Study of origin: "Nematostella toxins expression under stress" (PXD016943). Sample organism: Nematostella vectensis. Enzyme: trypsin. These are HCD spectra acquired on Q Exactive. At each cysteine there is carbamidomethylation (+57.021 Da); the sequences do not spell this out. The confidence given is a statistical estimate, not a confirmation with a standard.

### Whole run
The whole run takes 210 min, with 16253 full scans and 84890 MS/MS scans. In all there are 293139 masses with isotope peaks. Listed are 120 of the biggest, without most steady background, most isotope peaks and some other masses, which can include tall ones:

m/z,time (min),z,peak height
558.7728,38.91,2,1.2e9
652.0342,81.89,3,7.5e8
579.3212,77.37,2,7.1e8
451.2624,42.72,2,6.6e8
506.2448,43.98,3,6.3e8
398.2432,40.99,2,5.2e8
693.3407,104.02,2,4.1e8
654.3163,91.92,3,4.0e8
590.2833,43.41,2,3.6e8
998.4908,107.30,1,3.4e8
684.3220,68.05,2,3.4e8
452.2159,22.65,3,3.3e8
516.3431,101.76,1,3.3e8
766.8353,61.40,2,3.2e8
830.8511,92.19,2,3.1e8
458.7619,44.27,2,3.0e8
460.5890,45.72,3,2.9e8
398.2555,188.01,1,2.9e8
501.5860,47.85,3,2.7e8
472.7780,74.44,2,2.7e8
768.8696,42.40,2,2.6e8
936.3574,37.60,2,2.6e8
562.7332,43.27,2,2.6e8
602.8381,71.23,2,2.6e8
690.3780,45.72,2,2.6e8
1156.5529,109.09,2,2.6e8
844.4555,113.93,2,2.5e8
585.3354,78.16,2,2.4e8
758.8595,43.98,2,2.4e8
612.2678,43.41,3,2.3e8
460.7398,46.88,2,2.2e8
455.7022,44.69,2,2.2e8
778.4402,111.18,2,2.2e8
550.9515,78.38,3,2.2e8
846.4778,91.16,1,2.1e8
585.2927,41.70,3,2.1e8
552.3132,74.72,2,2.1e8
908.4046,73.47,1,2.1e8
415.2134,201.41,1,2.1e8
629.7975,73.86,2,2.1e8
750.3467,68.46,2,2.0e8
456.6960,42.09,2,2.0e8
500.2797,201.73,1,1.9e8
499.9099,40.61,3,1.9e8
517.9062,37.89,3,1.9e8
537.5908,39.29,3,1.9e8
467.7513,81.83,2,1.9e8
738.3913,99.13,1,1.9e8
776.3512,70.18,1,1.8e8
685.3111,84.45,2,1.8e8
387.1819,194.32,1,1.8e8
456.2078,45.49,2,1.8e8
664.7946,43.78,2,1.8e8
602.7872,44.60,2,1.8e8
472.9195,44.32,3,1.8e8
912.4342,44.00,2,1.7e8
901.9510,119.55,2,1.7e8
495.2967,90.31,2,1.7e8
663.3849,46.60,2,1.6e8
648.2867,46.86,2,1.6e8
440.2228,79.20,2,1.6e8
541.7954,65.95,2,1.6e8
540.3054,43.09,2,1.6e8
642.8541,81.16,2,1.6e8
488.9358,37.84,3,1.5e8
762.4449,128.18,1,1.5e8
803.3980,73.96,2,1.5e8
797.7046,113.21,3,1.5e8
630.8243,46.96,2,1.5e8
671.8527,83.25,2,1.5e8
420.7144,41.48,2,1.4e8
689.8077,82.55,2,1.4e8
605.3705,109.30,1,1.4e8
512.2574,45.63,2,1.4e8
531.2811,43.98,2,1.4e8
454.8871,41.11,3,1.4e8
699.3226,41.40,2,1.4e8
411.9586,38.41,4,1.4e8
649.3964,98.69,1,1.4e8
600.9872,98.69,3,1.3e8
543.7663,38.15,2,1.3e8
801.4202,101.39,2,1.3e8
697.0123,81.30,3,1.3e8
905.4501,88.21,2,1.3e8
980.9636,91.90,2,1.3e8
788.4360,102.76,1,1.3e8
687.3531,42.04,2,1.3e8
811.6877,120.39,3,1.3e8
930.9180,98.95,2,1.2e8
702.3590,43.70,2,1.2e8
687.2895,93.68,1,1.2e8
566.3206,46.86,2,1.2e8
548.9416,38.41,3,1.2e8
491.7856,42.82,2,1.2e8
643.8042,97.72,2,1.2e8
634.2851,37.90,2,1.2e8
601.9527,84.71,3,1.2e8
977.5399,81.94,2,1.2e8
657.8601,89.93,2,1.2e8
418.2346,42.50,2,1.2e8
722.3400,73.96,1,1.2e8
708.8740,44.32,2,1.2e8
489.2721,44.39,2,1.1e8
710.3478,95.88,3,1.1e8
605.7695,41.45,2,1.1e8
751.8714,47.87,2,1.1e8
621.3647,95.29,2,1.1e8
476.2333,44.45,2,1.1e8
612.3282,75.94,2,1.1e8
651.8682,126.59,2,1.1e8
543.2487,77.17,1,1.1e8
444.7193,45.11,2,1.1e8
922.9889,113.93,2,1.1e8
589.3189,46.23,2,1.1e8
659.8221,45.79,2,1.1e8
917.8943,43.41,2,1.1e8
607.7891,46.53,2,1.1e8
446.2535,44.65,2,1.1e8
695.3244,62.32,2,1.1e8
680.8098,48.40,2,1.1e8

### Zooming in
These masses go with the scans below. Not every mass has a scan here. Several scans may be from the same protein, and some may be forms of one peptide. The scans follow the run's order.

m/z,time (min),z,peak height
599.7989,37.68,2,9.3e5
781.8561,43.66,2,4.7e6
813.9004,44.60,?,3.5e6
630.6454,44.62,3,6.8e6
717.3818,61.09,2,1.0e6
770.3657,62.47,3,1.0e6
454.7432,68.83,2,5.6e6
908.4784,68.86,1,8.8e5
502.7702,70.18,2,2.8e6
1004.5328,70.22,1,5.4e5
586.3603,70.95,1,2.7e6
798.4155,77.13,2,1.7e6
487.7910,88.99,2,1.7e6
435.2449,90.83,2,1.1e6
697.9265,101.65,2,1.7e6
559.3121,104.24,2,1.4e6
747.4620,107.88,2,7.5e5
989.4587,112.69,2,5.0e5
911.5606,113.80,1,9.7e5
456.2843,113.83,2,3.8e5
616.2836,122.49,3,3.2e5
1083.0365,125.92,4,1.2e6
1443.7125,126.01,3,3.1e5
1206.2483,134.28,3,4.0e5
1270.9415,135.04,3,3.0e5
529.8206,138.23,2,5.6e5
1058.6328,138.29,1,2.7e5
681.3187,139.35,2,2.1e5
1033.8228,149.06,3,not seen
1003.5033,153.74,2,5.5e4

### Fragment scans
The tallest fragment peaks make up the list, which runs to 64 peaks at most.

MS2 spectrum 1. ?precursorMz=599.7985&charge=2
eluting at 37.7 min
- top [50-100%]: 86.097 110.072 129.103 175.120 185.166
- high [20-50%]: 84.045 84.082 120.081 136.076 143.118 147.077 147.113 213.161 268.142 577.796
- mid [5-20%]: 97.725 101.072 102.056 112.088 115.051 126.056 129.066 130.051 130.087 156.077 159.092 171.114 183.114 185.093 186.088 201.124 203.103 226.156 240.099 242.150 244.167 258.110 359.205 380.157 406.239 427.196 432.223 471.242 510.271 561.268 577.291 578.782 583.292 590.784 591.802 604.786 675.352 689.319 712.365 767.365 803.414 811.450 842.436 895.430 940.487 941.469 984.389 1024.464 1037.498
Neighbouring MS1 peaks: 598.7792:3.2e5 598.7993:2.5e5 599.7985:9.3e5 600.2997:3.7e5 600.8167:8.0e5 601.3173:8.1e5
Peaks accounted for: {"a1": 84.045, "imm. L/I": 86.097, "imm. Q": 101.072, "imm. E": 102.056, "imm. R-NH3": 112.088, "y1": 175.120, "b2": 268.142, "b3-NH3": 380.157, "y3": 432.223, "b4": 510.271, "y4": 561.268, "p-H2O^2+": 590.784, "y5": 689.319, "b6": 767.365, "b7": 895.430, "b8": 1024.464}
Best hit: (pyro)-QRELQEQER
Certainty: 99%
From: G domain-containing protein (NEMVEDRAFT_v1g218210, A7SVQ4)

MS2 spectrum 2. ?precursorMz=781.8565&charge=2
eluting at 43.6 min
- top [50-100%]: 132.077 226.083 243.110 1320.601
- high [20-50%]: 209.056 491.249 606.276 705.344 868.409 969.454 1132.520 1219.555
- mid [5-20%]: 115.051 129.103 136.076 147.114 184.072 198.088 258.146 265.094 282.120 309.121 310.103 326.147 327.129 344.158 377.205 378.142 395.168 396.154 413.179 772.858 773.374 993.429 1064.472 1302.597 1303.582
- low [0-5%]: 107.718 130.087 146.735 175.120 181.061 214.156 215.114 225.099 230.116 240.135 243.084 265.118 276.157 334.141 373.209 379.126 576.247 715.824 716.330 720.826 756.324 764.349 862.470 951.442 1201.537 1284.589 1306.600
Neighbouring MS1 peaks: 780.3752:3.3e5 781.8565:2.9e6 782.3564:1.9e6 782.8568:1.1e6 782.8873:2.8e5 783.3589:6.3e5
Peaks accounted for: {"y1-H2O": 129.103, "y1-NH3": 130.087, "imm. Y": 136.076, "y1": 147.114, "a2": 215.114, "b2-H2O": 225.099, "b2-NH3": 226.083, "internal-QT": 230.116, "b2": 243.110, "y2-H2O": 258.146, "internal-YT": 265.118, "y2": 276.157, "b3-H2O": 326.147, "b3-NH3": 327.129, "b3": 344.158, "y3": 377.205, "b4-H2O": 413.179, "y4": 491.249, "b5-H2O": 576.247, "y5": 606.276, "y6": 705.344, "y12-H2O^2+": 715.824, "y12-H2O^2+ 13C": 716.330, "y7": 868.409, "y8-H2O": 951.442, "y8": 969.454, "y9": 1132.520, "y10-H2O": 1201.537, "y10": 1219.555, "y11-H2O": 1302.597, "y11-NH3": 1303.582, "y11": 1320.601}
Best hit: NQTSYTYVDNTEK
Certainty: 99%
From: G domain-containing protein (NEMVEDRAFT_v1g218210, A7SVQ4)

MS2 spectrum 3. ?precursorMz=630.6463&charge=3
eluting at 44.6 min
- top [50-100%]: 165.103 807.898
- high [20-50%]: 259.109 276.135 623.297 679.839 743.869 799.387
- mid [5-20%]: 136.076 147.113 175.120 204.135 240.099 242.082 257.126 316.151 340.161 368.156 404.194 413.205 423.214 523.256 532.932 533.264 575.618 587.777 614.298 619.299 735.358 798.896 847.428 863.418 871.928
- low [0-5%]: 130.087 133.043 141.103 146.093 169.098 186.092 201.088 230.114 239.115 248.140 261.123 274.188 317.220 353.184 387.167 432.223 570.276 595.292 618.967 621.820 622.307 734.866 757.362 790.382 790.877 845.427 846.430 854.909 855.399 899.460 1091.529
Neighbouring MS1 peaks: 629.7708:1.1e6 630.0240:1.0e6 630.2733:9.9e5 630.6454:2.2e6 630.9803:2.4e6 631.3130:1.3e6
Peaks accounted for: {"y1": 175.120, "internal-AE": 201.088, "a2": 248.140, "internal-QQ": 257.126, "b2-NH3": 259.109, "b2": 276.135, "b3-NH3": 387.167, "b3": 404.194, "y6^2+": 423.214, "y3": 432.223, "y8^2+": 523.256, "y9^2+": 587.777, "y10^2+": 623.297, "y11^2+": 679.839, "y12-H2O^2+": 734.866, "y12-NH3^2+": 735.358, "y12^2+": 743.869, "y13-H2O^2+": 798.896, "y13-NH3^2+": 799.387, "y13^2+": 807.898, "y14-NH3^2+": 863.418, "y14^2+": 871.928}
Best hit: FQQQLAEAERQEQER
Certainty: 99%
From: G domain-containing protein (NEMVEDRAFT_v1g218210, A7SVQ4)

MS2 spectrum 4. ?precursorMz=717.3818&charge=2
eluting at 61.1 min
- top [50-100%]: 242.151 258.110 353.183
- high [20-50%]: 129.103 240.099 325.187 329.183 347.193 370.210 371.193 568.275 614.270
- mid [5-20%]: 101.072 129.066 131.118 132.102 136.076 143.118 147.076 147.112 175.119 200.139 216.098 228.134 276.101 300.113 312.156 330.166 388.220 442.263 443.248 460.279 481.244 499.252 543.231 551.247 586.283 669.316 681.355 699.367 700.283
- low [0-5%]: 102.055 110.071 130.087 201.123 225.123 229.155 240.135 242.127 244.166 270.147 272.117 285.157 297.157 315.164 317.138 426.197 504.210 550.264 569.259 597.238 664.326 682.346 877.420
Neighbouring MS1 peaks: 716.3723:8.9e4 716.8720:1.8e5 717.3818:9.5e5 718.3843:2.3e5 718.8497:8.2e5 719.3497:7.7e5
Peaks accounted for: none made
Best hit: unidentified

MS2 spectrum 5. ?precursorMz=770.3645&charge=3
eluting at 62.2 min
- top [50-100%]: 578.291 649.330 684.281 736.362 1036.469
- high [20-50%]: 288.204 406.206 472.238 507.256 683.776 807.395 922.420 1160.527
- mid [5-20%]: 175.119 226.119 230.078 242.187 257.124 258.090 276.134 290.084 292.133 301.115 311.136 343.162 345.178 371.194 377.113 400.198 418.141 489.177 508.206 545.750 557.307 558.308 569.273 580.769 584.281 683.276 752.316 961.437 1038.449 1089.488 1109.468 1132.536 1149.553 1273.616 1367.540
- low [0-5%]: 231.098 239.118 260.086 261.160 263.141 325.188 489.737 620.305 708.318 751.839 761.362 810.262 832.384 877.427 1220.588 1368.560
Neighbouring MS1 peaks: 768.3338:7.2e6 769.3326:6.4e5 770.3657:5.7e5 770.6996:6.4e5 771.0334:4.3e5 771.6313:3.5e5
Peaks accounted for: {"y1": 175.119, "internal-ND": 230.078, "internal-TE": 231.098, "b2": 242.187, "internal-EC": 290.084, "internal-NDA": 301.115, "internal-LND": 343.162, "y4": 406.206, "internal-CEQ": 418.141, "internal-CEQA": 489.177, "y5": 507.256, "y6": 578.291, "b10^2+": 580.769, "y7": 649.330, "y8": 736.362, "b13^2+": 751.839, "y9": 807.395, "b7": 832.384, "y10": 922.420, "b8": 961.437, "y11": 1036.469, "b9": 1089.488, "y12-NH3": 1132.536, "y12": 1149.553, "b10": 1160.527, "y13": 1220.588, "b11": 1273.616}
Best hit: LKTEAECEQALNDASAATGSSR
Certainty: 99%
From: G domain-containing protein (NEMVEDRAFT_v1g218210, A7SVQ4)

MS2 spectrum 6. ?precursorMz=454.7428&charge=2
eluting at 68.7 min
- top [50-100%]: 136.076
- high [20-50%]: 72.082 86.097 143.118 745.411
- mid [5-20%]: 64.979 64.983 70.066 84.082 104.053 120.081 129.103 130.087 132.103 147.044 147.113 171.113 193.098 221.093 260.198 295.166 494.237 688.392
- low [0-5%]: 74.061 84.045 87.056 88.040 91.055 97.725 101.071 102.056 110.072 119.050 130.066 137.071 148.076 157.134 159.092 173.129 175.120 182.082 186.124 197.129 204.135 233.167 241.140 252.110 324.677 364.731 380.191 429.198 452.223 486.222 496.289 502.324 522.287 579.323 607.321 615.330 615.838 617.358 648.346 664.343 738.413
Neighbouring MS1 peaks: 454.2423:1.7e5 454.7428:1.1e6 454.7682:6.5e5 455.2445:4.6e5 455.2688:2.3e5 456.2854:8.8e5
Peaks accounted for: {"imm. E-H2O": 84.045, "imm. K-NH3": 84.082, "imm. L/I": 86.097, "imm. D": 88.040, "imm. E": 102.056, "y1-H2O": 129.103, "y1-NH3": 130.087, "imm. Y": 136.076, "y1": 147.113, "a2": 193.098, "b2": 221.093, "y2": 260.198, "internal-ADEL": 429.198, "y4": 502.324, "y5": 617.358, "y6": 688.392, "y7": 745.411}
Best hit: YGADELLK
Certainty: 99%
From: Arp2/3 complex 34 kDa subunit (NEMVEDRAFT_v1g241492, A7RY65)

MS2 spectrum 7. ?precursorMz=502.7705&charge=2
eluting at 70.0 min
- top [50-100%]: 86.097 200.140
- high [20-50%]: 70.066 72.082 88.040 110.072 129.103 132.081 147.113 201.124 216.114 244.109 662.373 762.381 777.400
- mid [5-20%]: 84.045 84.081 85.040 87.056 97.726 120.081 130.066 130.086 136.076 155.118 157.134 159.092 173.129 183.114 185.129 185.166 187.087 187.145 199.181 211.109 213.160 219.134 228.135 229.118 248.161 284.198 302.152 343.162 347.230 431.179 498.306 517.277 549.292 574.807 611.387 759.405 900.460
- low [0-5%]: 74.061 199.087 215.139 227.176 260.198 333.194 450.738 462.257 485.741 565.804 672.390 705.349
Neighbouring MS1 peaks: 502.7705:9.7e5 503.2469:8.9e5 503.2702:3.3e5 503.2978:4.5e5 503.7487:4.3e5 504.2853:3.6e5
Peaks accounted for: {"imm. V": 72.082, "imm. T": 74.061, "imm. K-NH3": 84.081, "imm. L/I": 86.097, "a1": 87.056, "imm. D": 88.040, "y1-H2O": 129.103, "y1-NH3": 130.086, "y1": 147.113, "a2": 200.140, "b2-NH3": 211.109, "b2": 228.135, "y2": 248.161, "b3": 343.162, "y3": 347.230, "internal-DISD": 431.179, "y4": 462.257, "y5": 549.292, "y6": 662.373, "y7": 777.400}
Best hit: NLDISDVTK
Certainty: 99%
From: G domain-containing protein (NEMVEDRAFT_v1g218210, A7SVQ4)

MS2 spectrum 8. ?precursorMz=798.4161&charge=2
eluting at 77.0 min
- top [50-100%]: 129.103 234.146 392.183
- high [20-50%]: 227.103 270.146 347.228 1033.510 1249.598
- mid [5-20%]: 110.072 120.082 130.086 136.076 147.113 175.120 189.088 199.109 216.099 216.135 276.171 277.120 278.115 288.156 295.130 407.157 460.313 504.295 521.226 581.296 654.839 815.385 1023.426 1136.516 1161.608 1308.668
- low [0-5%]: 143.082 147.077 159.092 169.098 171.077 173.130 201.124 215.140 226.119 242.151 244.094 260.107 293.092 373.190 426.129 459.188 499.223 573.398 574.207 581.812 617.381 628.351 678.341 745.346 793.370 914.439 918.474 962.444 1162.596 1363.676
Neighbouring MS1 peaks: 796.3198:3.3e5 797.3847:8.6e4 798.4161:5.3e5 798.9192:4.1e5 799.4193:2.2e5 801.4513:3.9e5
Peaks accounted for: {"imm. F": 120.082, "y1-H2O": 129.103, "y1-NH3": 130.086, "y1": 147.113, "b2-H2O": 171.077, "internal-TV-CO": 173.130, "b2": 189.088, "internal-TV": 201.124, "y2-H2O": 216.135, "y2": 234.146, "b3-H2O": 270.146, "internal-FK": 276.171, "b3": 288.156, "y3": 347.228, "y4": 460.313, "y5": 573.398, "y10^2+": 581.296, "y11^2+": 654.839, "b6": 678.341, "b7": 793.370, "y8": 918.474, "b9": 1023.426, "y9": 1033.510, "b10": 1136.516, "y10": 1161.608, "b11": 1249.598, "y11": 1308.668}
Best hit: STVFKDDDDIIISK
Certainty: 99%
From: Arp2/3 complex 34 kDa subunit (NEMVEDRAFT_v1g241492, A7RY65)

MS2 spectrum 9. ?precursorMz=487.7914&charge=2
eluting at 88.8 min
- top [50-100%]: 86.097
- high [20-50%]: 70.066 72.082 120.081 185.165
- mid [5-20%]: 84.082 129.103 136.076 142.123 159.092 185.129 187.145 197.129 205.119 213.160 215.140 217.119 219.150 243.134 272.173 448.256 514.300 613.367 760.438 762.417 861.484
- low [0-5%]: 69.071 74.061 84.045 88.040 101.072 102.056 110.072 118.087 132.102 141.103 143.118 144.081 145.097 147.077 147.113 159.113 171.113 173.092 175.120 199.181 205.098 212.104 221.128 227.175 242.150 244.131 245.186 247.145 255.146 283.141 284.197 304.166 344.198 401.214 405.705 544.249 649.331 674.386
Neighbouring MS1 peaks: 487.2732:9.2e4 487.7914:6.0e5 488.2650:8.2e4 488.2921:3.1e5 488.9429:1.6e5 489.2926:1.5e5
Peaks accounted for: {"imm. P": 70.066, "imm. V": 72.082, "imm. T": 74.061, "imm. E-H2O": 84.045, "imm. L/I": 86.097, "imm. E": 102.056, "imm. F": 120.081, "y1": 175.120, "internal-VL-CO": 185.165, "a2": 187.145, "b2-H2O": 197.129, "internal-VL": 213.160, "b2": 215.140, "internal-FV-CO": 219.150, "internal-LE": 243.134, "internal-FV": 247.145, "y2-NH3": 255.146, "y2": 272.173, "b3-H2O": 344.198, "y3": 401.214, "y4": 514.300, "y5": 613.367, "y6": 760.438, "y7": 861.484}
Best hit: ITFVLEPR
Certainty: 99%
From: Arp2/3 complex 34 kDa subunit (NEMVEDRAFT_v1g241492, A7RY65)

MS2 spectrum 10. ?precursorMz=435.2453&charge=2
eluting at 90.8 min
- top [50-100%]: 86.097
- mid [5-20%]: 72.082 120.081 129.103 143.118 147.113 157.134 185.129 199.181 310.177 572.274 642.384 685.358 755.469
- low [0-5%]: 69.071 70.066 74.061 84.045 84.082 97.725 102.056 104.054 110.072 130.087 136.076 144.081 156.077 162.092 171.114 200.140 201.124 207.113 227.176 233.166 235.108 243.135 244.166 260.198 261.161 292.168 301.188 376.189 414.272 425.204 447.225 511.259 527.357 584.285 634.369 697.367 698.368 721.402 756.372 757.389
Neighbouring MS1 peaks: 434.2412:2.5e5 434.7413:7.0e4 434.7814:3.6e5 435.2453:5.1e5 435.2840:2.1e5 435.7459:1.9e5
Peaks accounted for: {"imm. K-NH3": 84.082, "imm. L/I": 86.097, "imm. F": 120.081, "y1-H2O": 129.103, "y1-NH3": 130.087, "imm. Y": 136.076, "y1": 147.113, "a2": 157.134, "b2": 185.129, "internal-LF-CO": 233.166, "internal-LF": 261.161, "y2-H2O": 292.168, "y2": 310.177, "internal-LFD": 376.189, "y3": 425.204, "internal-ALFD": 447.225, "y4": 572.274, "y5": 685.358}
Best hit: LALFDYK
Certainty: 98%
From: G domain-containing protein (NEMVEDRAFT_v1g218210, A7SVQ4)

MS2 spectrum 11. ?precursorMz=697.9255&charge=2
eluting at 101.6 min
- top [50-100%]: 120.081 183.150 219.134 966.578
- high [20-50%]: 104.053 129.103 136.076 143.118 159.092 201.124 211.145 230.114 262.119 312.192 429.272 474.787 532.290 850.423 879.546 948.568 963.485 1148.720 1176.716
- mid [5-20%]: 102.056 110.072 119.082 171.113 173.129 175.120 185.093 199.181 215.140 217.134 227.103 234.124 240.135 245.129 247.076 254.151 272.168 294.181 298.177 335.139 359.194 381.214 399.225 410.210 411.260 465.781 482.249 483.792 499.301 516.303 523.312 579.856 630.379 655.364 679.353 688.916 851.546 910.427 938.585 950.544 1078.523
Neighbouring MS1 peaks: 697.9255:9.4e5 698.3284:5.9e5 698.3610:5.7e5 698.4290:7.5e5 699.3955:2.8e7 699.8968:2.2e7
Peaks accounted for: {"y2-H2O": 201.124, "y2": 219.134, "b2": 230.114, "internal-PIT-H2O": 294.181, "internal-ISP": 298.177, "internal-PIT": 312.192, "internal-SPIT": 399.225, "y4-H2O": 411.260, "y4": 429.272, "b9-H2O^2+": 474.787, "b9^2+": 483.792, "b4": 499.301, "y5": 516.303, "b10-H2O^2+": 523.312, "b11-H2O^2+": 579.856, "b12-H2O^2+": 630.379, "p-H2O^2+": 688.916, "a8": 851.546, "b8": 879.546, "a9": 938.585, "b9-H2O": 948.568, "b9": 966.578, "a11": 1148.720, "b11": 1176.716}
Best hit: QTLRPIGISPITV
Certainty: 75%
From: G domain-containing protein (NEMVEDRAFT_v1g218210, A7SVQ4), if the peptide is right

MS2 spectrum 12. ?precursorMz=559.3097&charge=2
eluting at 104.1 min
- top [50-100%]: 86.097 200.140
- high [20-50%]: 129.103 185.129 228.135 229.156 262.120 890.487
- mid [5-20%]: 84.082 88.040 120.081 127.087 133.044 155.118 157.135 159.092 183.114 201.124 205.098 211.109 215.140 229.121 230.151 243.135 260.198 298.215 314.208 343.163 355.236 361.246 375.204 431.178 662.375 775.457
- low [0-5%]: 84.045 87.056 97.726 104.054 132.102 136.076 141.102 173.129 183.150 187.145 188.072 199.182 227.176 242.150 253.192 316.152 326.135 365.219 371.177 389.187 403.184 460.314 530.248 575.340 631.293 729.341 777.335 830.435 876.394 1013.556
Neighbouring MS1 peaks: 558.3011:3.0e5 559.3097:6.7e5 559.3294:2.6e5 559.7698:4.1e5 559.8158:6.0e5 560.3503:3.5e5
Relative to scan 7, this peptide measures about 113.08 Da heavier. Recurring here: that scan's b2 and b3. Moved by the same mass: scan 7's y1 to 260.198 (y2 here), y2 to 361.246 (y3 here), y3 to 460.314 (y4 here), y4 to 575.340 (y5 here), y5 to 662.375 (y6 here).
Peaks accounted for: {"imm. K-NH3": 84.082, "imm. L/I": 86.097, "a1": 87.056, "imm. D": 88.040, "y1": 132.102, "internal-IS-CO": 173.129, "internal-IS-H2O": 183.114, "a2": 200.140, "internal-IS": 201.124, "b2-NH3": 211.109, "b2": 228.135, "internal-LD": 229.121, "internal-TK": 230.151, "y2": 260.198, "internal-DIS": 316.152, "b3-NH3": 326.135, "b3": 343.163, "y3": 361.246, "internal-SDVT": 403.184, "internal-DISD": 431.178, "y4": 460.314, "y5": 575.340, "y6": 662.375, "y7": 775.457, "y8": 890.487}
Best hit: NLDISDVTKL
Certainty: 99%
From: G domain-containing protein (NEMVEDRAFT_v1g218210, A7SVQ4)

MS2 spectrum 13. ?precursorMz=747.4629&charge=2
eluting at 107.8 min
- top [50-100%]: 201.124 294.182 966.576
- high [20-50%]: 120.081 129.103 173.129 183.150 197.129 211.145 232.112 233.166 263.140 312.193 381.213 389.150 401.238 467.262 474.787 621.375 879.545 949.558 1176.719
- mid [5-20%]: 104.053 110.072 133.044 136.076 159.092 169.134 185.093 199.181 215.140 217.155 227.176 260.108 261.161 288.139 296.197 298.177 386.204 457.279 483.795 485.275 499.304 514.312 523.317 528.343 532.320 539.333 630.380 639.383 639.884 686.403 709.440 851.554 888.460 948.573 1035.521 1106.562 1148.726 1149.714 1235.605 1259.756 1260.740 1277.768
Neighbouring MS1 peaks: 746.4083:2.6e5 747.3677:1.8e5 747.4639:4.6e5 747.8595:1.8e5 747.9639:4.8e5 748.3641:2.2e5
Peaks accounted for: {"y2": 217.155, "internal-PIT-H2O": 294.182, "internal-ISP": 298.177, "internal-PIT": 312.193, "b9-H2O^2+": 474.787, "b9^2+": 483.795, "b4": 499.304, "b10-H2O^2+": 523.317, "y5": 528.343, "b10^2+": 532.320, "b12-H2O^2+": 630.380, "b12^2+": 639.383, "b12^2+ 13C": 639.884, "b6": 709.440, "a8": 851.554, "b8": 879.545, "b9-H2O": 948.573, "b9-NH3": 949.558, "b9": 966.576, "a11": 1148.726, "b11": 1176.719, "b12-H2O": 1259.756, "b12-NH3": 1260.740, "b12": 1277.768}
Best hit: QTLRPIGISPITVV
Certainty: 99%
From: G domain-containing protein (NEMVEDRAFT_v1g218210, A7SVQ4)

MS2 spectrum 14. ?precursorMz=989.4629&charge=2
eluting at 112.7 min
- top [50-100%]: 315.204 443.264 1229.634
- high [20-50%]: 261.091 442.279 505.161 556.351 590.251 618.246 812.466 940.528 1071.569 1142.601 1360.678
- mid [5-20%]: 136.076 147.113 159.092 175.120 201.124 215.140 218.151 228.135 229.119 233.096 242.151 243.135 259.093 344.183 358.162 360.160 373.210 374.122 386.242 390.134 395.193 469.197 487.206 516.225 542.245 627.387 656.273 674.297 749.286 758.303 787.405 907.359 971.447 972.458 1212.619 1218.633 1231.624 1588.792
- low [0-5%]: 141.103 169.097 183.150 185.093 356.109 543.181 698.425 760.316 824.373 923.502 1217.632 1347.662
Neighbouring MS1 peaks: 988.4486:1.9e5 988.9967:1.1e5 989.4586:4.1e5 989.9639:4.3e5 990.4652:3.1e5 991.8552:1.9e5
Peaks accounted for: {"internal-AP-CO": 141.103, "y1": 147.113, "internal-AP": 169.097, "y2-NH3": 201.124, "y2": 218.151, "internal-DL": 229.119, "a2": 233.096, "internal-AIG": 242.151, "internal-EE": 259.093, "b2": 261.091, "y3": 315.204, "internal-EED-H2O": 356.109, "internal-EDL": 358.162, "internal-DLM": 360.160, "internal-EED": 374.122, "y4": 386.242, "b3": 390.134, "y5": 443.264, "internal-EEDL": 487.206, "b4": 505.161, "y6": 556.351, "a5": 590.251, "b5": 618.246, "y7": 627.387, "y8": 698.425, "b6": 749.286, "y9": 812.466, "b8": 907.359, "y10-NH3": 923.502, "y10": 940.528, "y11": 1071.569, "y12": 1142.601, "y13-NH3": 1212.619, "y13": 1229.634, "y14": 1360.678, "y16": 1588.792}
Best hit: MEEDLMSAMQNAAIGAPAK
Certainty: 99%
From: G domain-containing protein (NEMVEDRAFT_v1g218210, A7SVQ4)

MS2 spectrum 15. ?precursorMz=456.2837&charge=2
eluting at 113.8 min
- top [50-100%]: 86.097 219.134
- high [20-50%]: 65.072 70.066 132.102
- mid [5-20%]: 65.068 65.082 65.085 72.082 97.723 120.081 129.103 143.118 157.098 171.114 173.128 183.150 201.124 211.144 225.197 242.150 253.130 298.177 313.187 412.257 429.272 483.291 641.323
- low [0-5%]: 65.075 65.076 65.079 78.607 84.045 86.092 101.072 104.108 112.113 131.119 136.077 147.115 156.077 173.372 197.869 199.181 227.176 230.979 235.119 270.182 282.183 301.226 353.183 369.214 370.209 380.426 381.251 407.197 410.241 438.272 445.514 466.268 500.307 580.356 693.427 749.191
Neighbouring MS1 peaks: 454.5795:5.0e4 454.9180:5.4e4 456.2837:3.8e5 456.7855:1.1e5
Peaks accounted for: {"imm. P": 70.066, "imm. V": 72.082, "imm. Q-NH3": 84.045, "imm. L/I": 86.097, "imm. Q": 101.072, "y1": 132.102, "a2": 143.118, "b2": 171.114, "internal-PI-CO": 183.150, "y2-H2O": 201.124, "internal-PI": 211.144, "y2": 219.134, "internal-LQ": 242.150, "internal-API": 282.183, "internal-PIS": 298.177, "internal-LQA": 313.187, "internal-APIS": 369.214, "internal-LQAP": 410.241, "b4": 412.257, "y4": 429.272, "b5-NH3": 466.268, "b5": 483.291, "y5": 500.307, "b6": 580.356, "b7": 693.427}
Best hit: AVLQAPISL
Certainty: 99%
From: G domain-containing protein (NEMVEDRAFT_v1g218210, A7SVQ4)

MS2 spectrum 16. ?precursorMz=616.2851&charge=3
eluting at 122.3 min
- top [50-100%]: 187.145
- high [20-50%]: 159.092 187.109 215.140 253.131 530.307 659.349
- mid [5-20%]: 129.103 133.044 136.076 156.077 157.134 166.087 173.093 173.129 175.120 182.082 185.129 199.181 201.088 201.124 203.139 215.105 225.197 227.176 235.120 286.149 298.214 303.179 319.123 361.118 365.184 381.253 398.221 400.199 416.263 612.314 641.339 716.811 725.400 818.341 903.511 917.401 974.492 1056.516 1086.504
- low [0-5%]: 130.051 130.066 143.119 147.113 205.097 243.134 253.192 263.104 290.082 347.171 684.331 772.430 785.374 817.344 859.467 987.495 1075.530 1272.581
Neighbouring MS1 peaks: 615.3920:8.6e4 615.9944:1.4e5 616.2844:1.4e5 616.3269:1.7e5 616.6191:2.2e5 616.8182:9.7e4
Peaks accounted for: {"imm. C(cam)": 133.044, "y1": 156.077, "imm. W": 159.092, "a2": 187.145, "b2": 215.140, "y2-H2O": 235.120, "y2": 253.131, "internal-AEC": 361.118, "y3": 400.199, "y5": 684.331, "y11^2+": 716.811, "y6": 785.374, "y9": 1086.504, "y10": 1272.581}
Best hit: TLAECWSDVTHFFPH
Certainty: 99%
From: G domain-containing protein (NEMVEDRAFT_v1g218210, A7SVQ4)

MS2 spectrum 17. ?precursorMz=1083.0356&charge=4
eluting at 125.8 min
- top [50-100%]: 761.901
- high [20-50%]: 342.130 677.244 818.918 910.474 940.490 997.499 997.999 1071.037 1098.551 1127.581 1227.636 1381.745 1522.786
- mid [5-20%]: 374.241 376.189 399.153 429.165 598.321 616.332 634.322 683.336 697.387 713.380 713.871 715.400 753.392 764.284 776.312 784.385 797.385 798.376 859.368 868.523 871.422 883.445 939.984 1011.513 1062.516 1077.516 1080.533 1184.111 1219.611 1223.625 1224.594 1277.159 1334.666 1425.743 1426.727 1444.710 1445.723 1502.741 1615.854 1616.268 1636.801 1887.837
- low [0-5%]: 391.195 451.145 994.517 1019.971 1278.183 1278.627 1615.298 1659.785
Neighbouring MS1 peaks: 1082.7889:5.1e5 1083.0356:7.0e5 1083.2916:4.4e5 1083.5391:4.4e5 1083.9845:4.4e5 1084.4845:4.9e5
Peaks accounted for: {"internal-PED": 342.130, "y3": 374.241, "internal-LFD": 376.189, "b3": 391.195, "internal-PEDG": 399.153, "internal-SPED": 429.165, "internal-DGYD": 451.145, "b5": 634.322, "internal-PEDGYD": 677.244, "y12^2+": 713.380, "y13-NH3^2+": 753.392, "y13^2+": 761.901, "b6": 797.385, "y14^2+": 818.918, "y15^2+": 883.445, "b7": 910.474, "y16^2+": 939.984, "y16^2+ 13C": 940.490, "y17^2+": 997.499, "y17^2+ 13C": 997.999, "b8": 1011.513, "y18-NH3^2+": 1062.516, "y18^2+": 1071.037, "b9-H2O": 1080.533, "b9": 1098.551, "y19^2+": 1127.581, "y20^2+": 1184.111, "y21^2+": 1227.636, "y22^2+": 1277.159, "y23^2+": 1334.666, "y12": 1425.743, "y25^2+": 1444.710, "y13": 1522.786, "y28^2+": 1615.298, "y14": 1636.801, "b14": 1659.785}
Best hit: NIYKDYITSPEDGYDVSLLFDLENPPPESEREQVINK selected as M+2
Certainty: 99%
From: Arp2/3 complex 34 kDa subunit (NEMVEDRAFT_v1g241492, A7RY65)

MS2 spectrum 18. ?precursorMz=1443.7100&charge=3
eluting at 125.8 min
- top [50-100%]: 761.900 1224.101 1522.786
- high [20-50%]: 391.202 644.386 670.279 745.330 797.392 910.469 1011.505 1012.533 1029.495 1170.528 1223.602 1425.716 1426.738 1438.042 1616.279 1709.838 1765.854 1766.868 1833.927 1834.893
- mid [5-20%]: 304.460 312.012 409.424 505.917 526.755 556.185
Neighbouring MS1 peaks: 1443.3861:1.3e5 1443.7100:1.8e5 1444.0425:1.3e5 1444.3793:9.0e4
Peaks accounted for: {"b3": 391.202, "y13^2+": 761.900, "b6": 797.392, "b7": 910.469, "b8": 1011.505, "y12": 1425.716, "y13": 1522.786, "y30^2+": 1709.838, "y15": 1766.868}
Best hit: NIYKDYITSPEDGYDVSLLFDLEN(deam)PPPESEREQVINK selected as M+1
Certainty: 60%
From: Arp2/3 complex 34 kDa subunit (NEMVEDRAFT_v1g241492, A7RY65), if the peptide is right

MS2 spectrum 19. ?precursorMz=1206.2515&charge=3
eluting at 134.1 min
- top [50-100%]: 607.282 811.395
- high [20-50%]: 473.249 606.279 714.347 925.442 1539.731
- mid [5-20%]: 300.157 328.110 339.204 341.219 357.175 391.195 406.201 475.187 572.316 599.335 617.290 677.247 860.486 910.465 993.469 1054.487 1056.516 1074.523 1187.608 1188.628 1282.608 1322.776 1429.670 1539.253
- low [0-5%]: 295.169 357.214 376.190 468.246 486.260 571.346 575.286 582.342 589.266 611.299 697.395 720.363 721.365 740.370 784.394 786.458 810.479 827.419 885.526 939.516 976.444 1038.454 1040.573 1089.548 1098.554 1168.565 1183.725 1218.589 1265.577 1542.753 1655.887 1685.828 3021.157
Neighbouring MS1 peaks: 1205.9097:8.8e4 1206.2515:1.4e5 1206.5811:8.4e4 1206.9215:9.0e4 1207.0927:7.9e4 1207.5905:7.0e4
Peaks accounted for: {"internal-LFD": 376.190, "b3": 391.195, "y7^2+": 406.201, "y10-H2O^2+": 575.286, "y5": 617.290, "internal-PEDGYD": 677.247, "y6": 714.347, "y7": 811.395, "b7": 910.465, "y8": 925.442, "y9": 1054.487, "b9": 1098.554, "y11-NH3": 1265.577, "y11": 1282.608, "y12": 1429.670, "b27-H2O^2+": 1539.731, "y13": 1542.753}
Best hit: NIYKDYITSPEDGYDVSLLFDLENPPPESER selected as M+1
Certainty: 90%
From: Arp2/3 complex 34 kDa subunit (NEMVEDRAFT_v1g241492, A7RY65)

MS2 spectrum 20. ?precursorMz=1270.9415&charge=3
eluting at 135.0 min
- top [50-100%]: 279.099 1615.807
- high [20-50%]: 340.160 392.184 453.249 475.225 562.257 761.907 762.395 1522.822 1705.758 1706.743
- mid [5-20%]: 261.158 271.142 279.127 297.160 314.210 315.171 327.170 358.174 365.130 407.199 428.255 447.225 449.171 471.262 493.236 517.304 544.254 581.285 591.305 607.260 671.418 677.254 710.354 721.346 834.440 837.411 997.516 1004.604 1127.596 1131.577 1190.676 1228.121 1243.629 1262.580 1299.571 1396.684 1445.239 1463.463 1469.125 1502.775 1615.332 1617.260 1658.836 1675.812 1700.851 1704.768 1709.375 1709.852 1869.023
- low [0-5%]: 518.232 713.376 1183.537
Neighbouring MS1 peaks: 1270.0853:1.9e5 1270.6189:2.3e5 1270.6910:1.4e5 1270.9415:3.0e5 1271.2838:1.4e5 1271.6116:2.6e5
Peaks accounted for: {"y2": 261.158, "b2": 279.099, "internal-SLL": 314.210, "b3": 392.184, "b4-H2O": 475.225, "b4": 493.236, "b5-H2O": 562.257, "y12^2+": 713.376, "y13^2+": 761.907, "y21^2+": 1228.121, "y25^2+": 1445.239, "y13": 1522.822, "y28^2+": 1615.807, "y30-H2O^2+": 1700.851, "y30^2+": 1709.852}
Best hit: DYITSPEDGYDVSLLFDLEN(deam)PPPESEREQVINK selected as M+1
Certainty: 90%
From: Arp2/3 complex 34 kDa subunit (NEMVEDRAFT_v1g241492, A7RY65)

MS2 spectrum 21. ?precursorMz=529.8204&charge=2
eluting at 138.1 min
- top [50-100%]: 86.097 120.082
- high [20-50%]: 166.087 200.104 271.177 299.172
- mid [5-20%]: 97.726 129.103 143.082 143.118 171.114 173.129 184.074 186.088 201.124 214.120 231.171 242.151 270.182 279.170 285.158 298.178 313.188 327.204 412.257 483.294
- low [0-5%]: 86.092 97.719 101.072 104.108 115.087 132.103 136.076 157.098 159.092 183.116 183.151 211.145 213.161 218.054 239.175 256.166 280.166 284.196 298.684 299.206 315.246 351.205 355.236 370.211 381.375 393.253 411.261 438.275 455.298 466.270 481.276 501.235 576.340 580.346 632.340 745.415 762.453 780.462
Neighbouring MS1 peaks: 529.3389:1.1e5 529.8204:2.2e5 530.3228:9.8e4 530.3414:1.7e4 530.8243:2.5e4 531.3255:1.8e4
Relative to scan 15, the neutral mass is about 147.07 Da heavier. The peaks in common include scan 15's b2, b4, b5 and b6. Shifted by that mass: scan 15's y1 to 279.170 (y2 here), y4 to 576.340 (y5 here).
Peaks accounted for: {"imm. L/I": 86.097, "imm. Q": 101.072, "imm. F": 120.082, "a2": 143.118, "y1": 166.087, "b2": 171.114, "internal-IS-CO": 173.129, "internal-PI-CO": 183.151, "internal-QA": 200.104, "internal-IS": 201.124, "internal-PI": 211.145, "internal-VL": 213.161, "internal-LQ": 242.151, "y2": 279.170, "internal-PIS-H2O": 280.166, "b3": 284.196, "internal-PIS": 298.178, "internal-LQA": 313.188, "internal-PISL": 411.261, "b4": 412.257, "a5": 455.298, "b5-NH3": 466.270, "b5": 483.294, "y5": 576.340, "b6": 580.346, "b8-H2O": 762.453, "b8": 780.462}
Best hit: AVLQAPISLF
Certainty: 99%
From: G domain-containing protein (NEMVEDRAFT_v1g218210, A7SVQ4)

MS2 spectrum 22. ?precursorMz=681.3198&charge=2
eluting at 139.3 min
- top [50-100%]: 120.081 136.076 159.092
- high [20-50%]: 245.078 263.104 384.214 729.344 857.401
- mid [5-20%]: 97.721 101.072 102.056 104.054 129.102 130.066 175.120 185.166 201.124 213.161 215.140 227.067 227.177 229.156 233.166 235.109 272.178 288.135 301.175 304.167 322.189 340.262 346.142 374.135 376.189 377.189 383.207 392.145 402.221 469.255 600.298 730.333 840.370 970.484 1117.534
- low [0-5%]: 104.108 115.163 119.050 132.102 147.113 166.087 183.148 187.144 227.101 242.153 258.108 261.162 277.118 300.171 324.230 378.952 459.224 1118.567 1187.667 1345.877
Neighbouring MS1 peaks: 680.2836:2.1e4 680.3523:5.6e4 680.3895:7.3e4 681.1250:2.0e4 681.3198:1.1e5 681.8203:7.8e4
Peaks accounted for: {"imm. Q": 101.072, "a1": 102.056, "imm. M": 104.054, "imm. F": 120.081, "y1": 175.120, "b2-H2O": 227.067, "internal-FL-CO": 233.166, "internal-DF-CO": 235.109, "internal-LQ": 242.153, "b2": 245.078, "internal-QE": 258.108, "internal-FL": 261.162, "internal-DF": 263.104, "y2": 322.189, "b3-H2O": 374.135, "internal-DFL": 376.189, "b3": 392.145, "y3": 469.255, "y4": 600.298, "y5": 729.344, "y6-NH3": 840.370, "y6": 857.401, "y7": 970.484}
Best hit: EDFLQEMFFR
Certainty: 99%
From: G domain-containing protein (NEMVEDRAFT_v1g218210, A7SVQ4)

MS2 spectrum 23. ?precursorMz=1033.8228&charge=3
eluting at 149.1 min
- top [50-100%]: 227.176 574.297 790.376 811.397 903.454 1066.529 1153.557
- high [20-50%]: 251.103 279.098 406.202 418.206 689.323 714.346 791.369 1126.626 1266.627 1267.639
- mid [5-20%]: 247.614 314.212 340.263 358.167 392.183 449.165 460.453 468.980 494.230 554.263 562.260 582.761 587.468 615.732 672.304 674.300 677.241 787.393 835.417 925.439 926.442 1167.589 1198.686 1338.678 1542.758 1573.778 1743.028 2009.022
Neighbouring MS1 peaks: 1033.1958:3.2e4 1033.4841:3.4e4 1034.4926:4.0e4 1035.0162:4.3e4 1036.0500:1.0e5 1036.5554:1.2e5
Peaks accounted for: {"a2": 251.103, "b2": 279.098, "b3": 392.183, "y7^2+": 406.202, "internal-PEDGYD": 677.241, "y6": 714.346, "y7": 811.397, "y8": 925.439, "y8 13C": 926.442, "y13": 1542.758}
Best hit: DYITSPEDGYDVSLLFDLENPPPESER selected as M+2
Certainty: 60%
From: Arp2/3 complex 34 kDa subunit (NEMVEDRAFT_v1g241492, A7RY65), if the peptide is right

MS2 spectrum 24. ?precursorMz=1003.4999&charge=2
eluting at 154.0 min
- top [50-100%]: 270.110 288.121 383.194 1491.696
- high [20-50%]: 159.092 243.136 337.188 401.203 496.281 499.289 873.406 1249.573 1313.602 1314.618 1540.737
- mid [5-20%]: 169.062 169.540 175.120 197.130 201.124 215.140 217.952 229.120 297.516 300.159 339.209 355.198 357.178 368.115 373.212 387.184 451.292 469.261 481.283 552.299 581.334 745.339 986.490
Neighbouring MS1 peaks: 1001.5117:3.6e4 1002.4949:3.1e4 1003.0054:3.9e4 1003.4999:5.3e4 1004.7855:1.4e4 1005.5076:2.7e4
Peaks accounted for: {"b2-H2O": 169.062, "y1": 175.120, "internal-TI-H2O": 197.130, "internal-TI": 215.140, "internal-LE": 243.136, "b3-H2O": 270.110, "b3": 288.121, "a4": 373.212, "b4-H2O": 383.194, "b4": 401.203, "y3": 469.261, "b5-H2O": 496.281, "y4-CH4SO": 552.299, "y5": 745.339, "y9": 1249.573, "y10-CH4SO": 1314.618, "y11": 1491.696}
Best hit: EGTIILEDFLQ(deam)EM(ox)FFR selected as M+1
Certainty: 50%
Could also be: EGTIILEDFLQEM(ox)FFR selected as M+2 (prob. 40%)
The extra dalton could be deamidation or an isotope peak.
From: G domain-containing protein (NEMVEDRAFT_v1g218210, A7SVQ4)

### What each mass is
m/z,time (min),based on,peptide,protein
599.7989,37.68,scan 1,(pyro)-QRELQEQER,G domain-containing protein (A7SVQ4)
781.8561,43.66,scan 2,NQTSYTYVDNTEK,G domain-containing protein (A7SVQ4)
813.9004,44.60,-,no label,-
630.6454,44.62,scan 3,FQQQLAEAERQEQER,G domain-containing protein (A7SVQ4)
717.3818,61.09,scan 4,no label,-
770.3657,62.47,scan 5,LKTEAECEQALNDASAATGSSR,G domain-containing protein (A7SVQ4)
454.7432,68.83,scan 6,YGADELLK,Arp2/3 complex 34 kDa subunit (A7RY65)
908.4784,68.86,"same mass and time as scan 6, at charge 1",YGADELLK,Arp2/3 complex 34 kDa subunit (A7RY65)
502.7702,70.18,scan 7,NLDISDVTK,G domain-containing protein (A7SVQ4)
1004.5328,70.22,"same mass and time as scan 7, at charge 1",NLDISDVTK,G domain-containing protein (A7SVQ4)
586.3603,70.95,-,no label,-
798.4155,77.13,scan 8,STVFKDDDDIIISK,Arp2/3 complex 34 kDa subunit (A7RY65)
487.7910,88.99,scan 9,ITFVLEPR,Arp2/3 complex 34 kDa subunit (A7RY65)
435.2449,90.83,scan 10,LALFDYK,G domain-containing protein (A7SVQ4)
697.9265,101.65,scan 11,QTLRPIGISPITV (uncertain),"G domain-containing protein (A7SVQ4), if the peptide is right"
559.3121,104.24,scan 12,NLDISDVTKL,G domain-containing protein (A7SVQ4)
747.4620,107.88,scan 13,QTLRPIGISPITVV,G domain-containing protein (A7SVQ4)
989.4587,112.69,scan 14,MEEDLMSAMQNAAIGAPAK,G domain-containing protein (A7SVQ4)
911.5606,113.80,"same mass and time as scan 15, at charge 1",AVLQAPISL,G domain-containing protein (A7SVQ4)
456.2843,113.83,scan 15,AVLQAPISL,G domain-containing protein (A7SVQ4)
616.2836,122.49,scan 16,TLAECWSDVTHFFPH,G domain-containing protein (A7SVQ4)
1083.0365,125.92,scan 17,NIYKDYITSPEDGYDVSLLFDLENPPPESEREQVINK selected as M+2,Arp2/3 complex 34 kDa subunit (A7RY65)
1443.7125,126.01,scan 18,NIYKDYITSPEDGYDVSLLFDLEN(deam)PPPESEREQVINK selected as M+1 (uncertain),"Arp2/3 complex 34 kDa subunit (A7RY65), if the peptide is right"
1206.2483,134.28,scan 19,NIYKDYITSPEDGYDVSLLFDLENPPPESER selected as M+1,Arp2/3 complex 34 kDa subunit (A7RY65)
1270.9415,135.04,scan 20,DYITSPEDGYDVSLLFDLEN(deam)PPPESEREQVINK selected as M+1,Arp2/3 complex 34 kDa subunit (A7RY65)
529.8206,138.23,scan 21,AVLQAPISLF,G domain-containing protein (A7SVQ4)
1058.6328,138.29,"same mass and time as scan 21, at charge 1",AVLQAPISLF,G domain-containing protein (A7SVQ4)
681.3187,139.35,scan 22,EDFLQEMFFR,G domain-containing protein (A7SVQ4)
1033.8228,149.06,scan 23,DYITSPEDGYDVSLLFDLENPPPESER selected as M+2 (uncertain),"Arp2/3 complex 34 kDa subunit (A7RY65), if the peptide is right"
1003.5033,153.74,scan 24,EGTIILEDFLQ(deam)EM(ox)FFR selected as M+1 (uncertain),G domain-containing protein (A7SVQ4)

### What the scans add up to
- Scans 1, 2, 3, 5, 7, 10, 12, 13, 14, 15, 16, 21, 22 and 24: 14 peptides of G domain-containing protein (NEMVEDRAFT_v1g218210, A7SVQ4). These scans cover residues 8-20, 39-47, 63-77, 104-110, 122-131, 170-185, 272-285, 291-312, 362-390 and 422-436 of its 452 residues. Scan 11 may belong here too.
- Scans 6, 8, 9, 17, 19 and 20: 6 peptides of Arp2/3 complex 34 kDa subunit (NEMVEDRAFT_v1g241492, A7RY65). These scans cover residues 66-110, 164-177 and 221-228 of its 298 residues. Scans 18 and 23 may belong here too.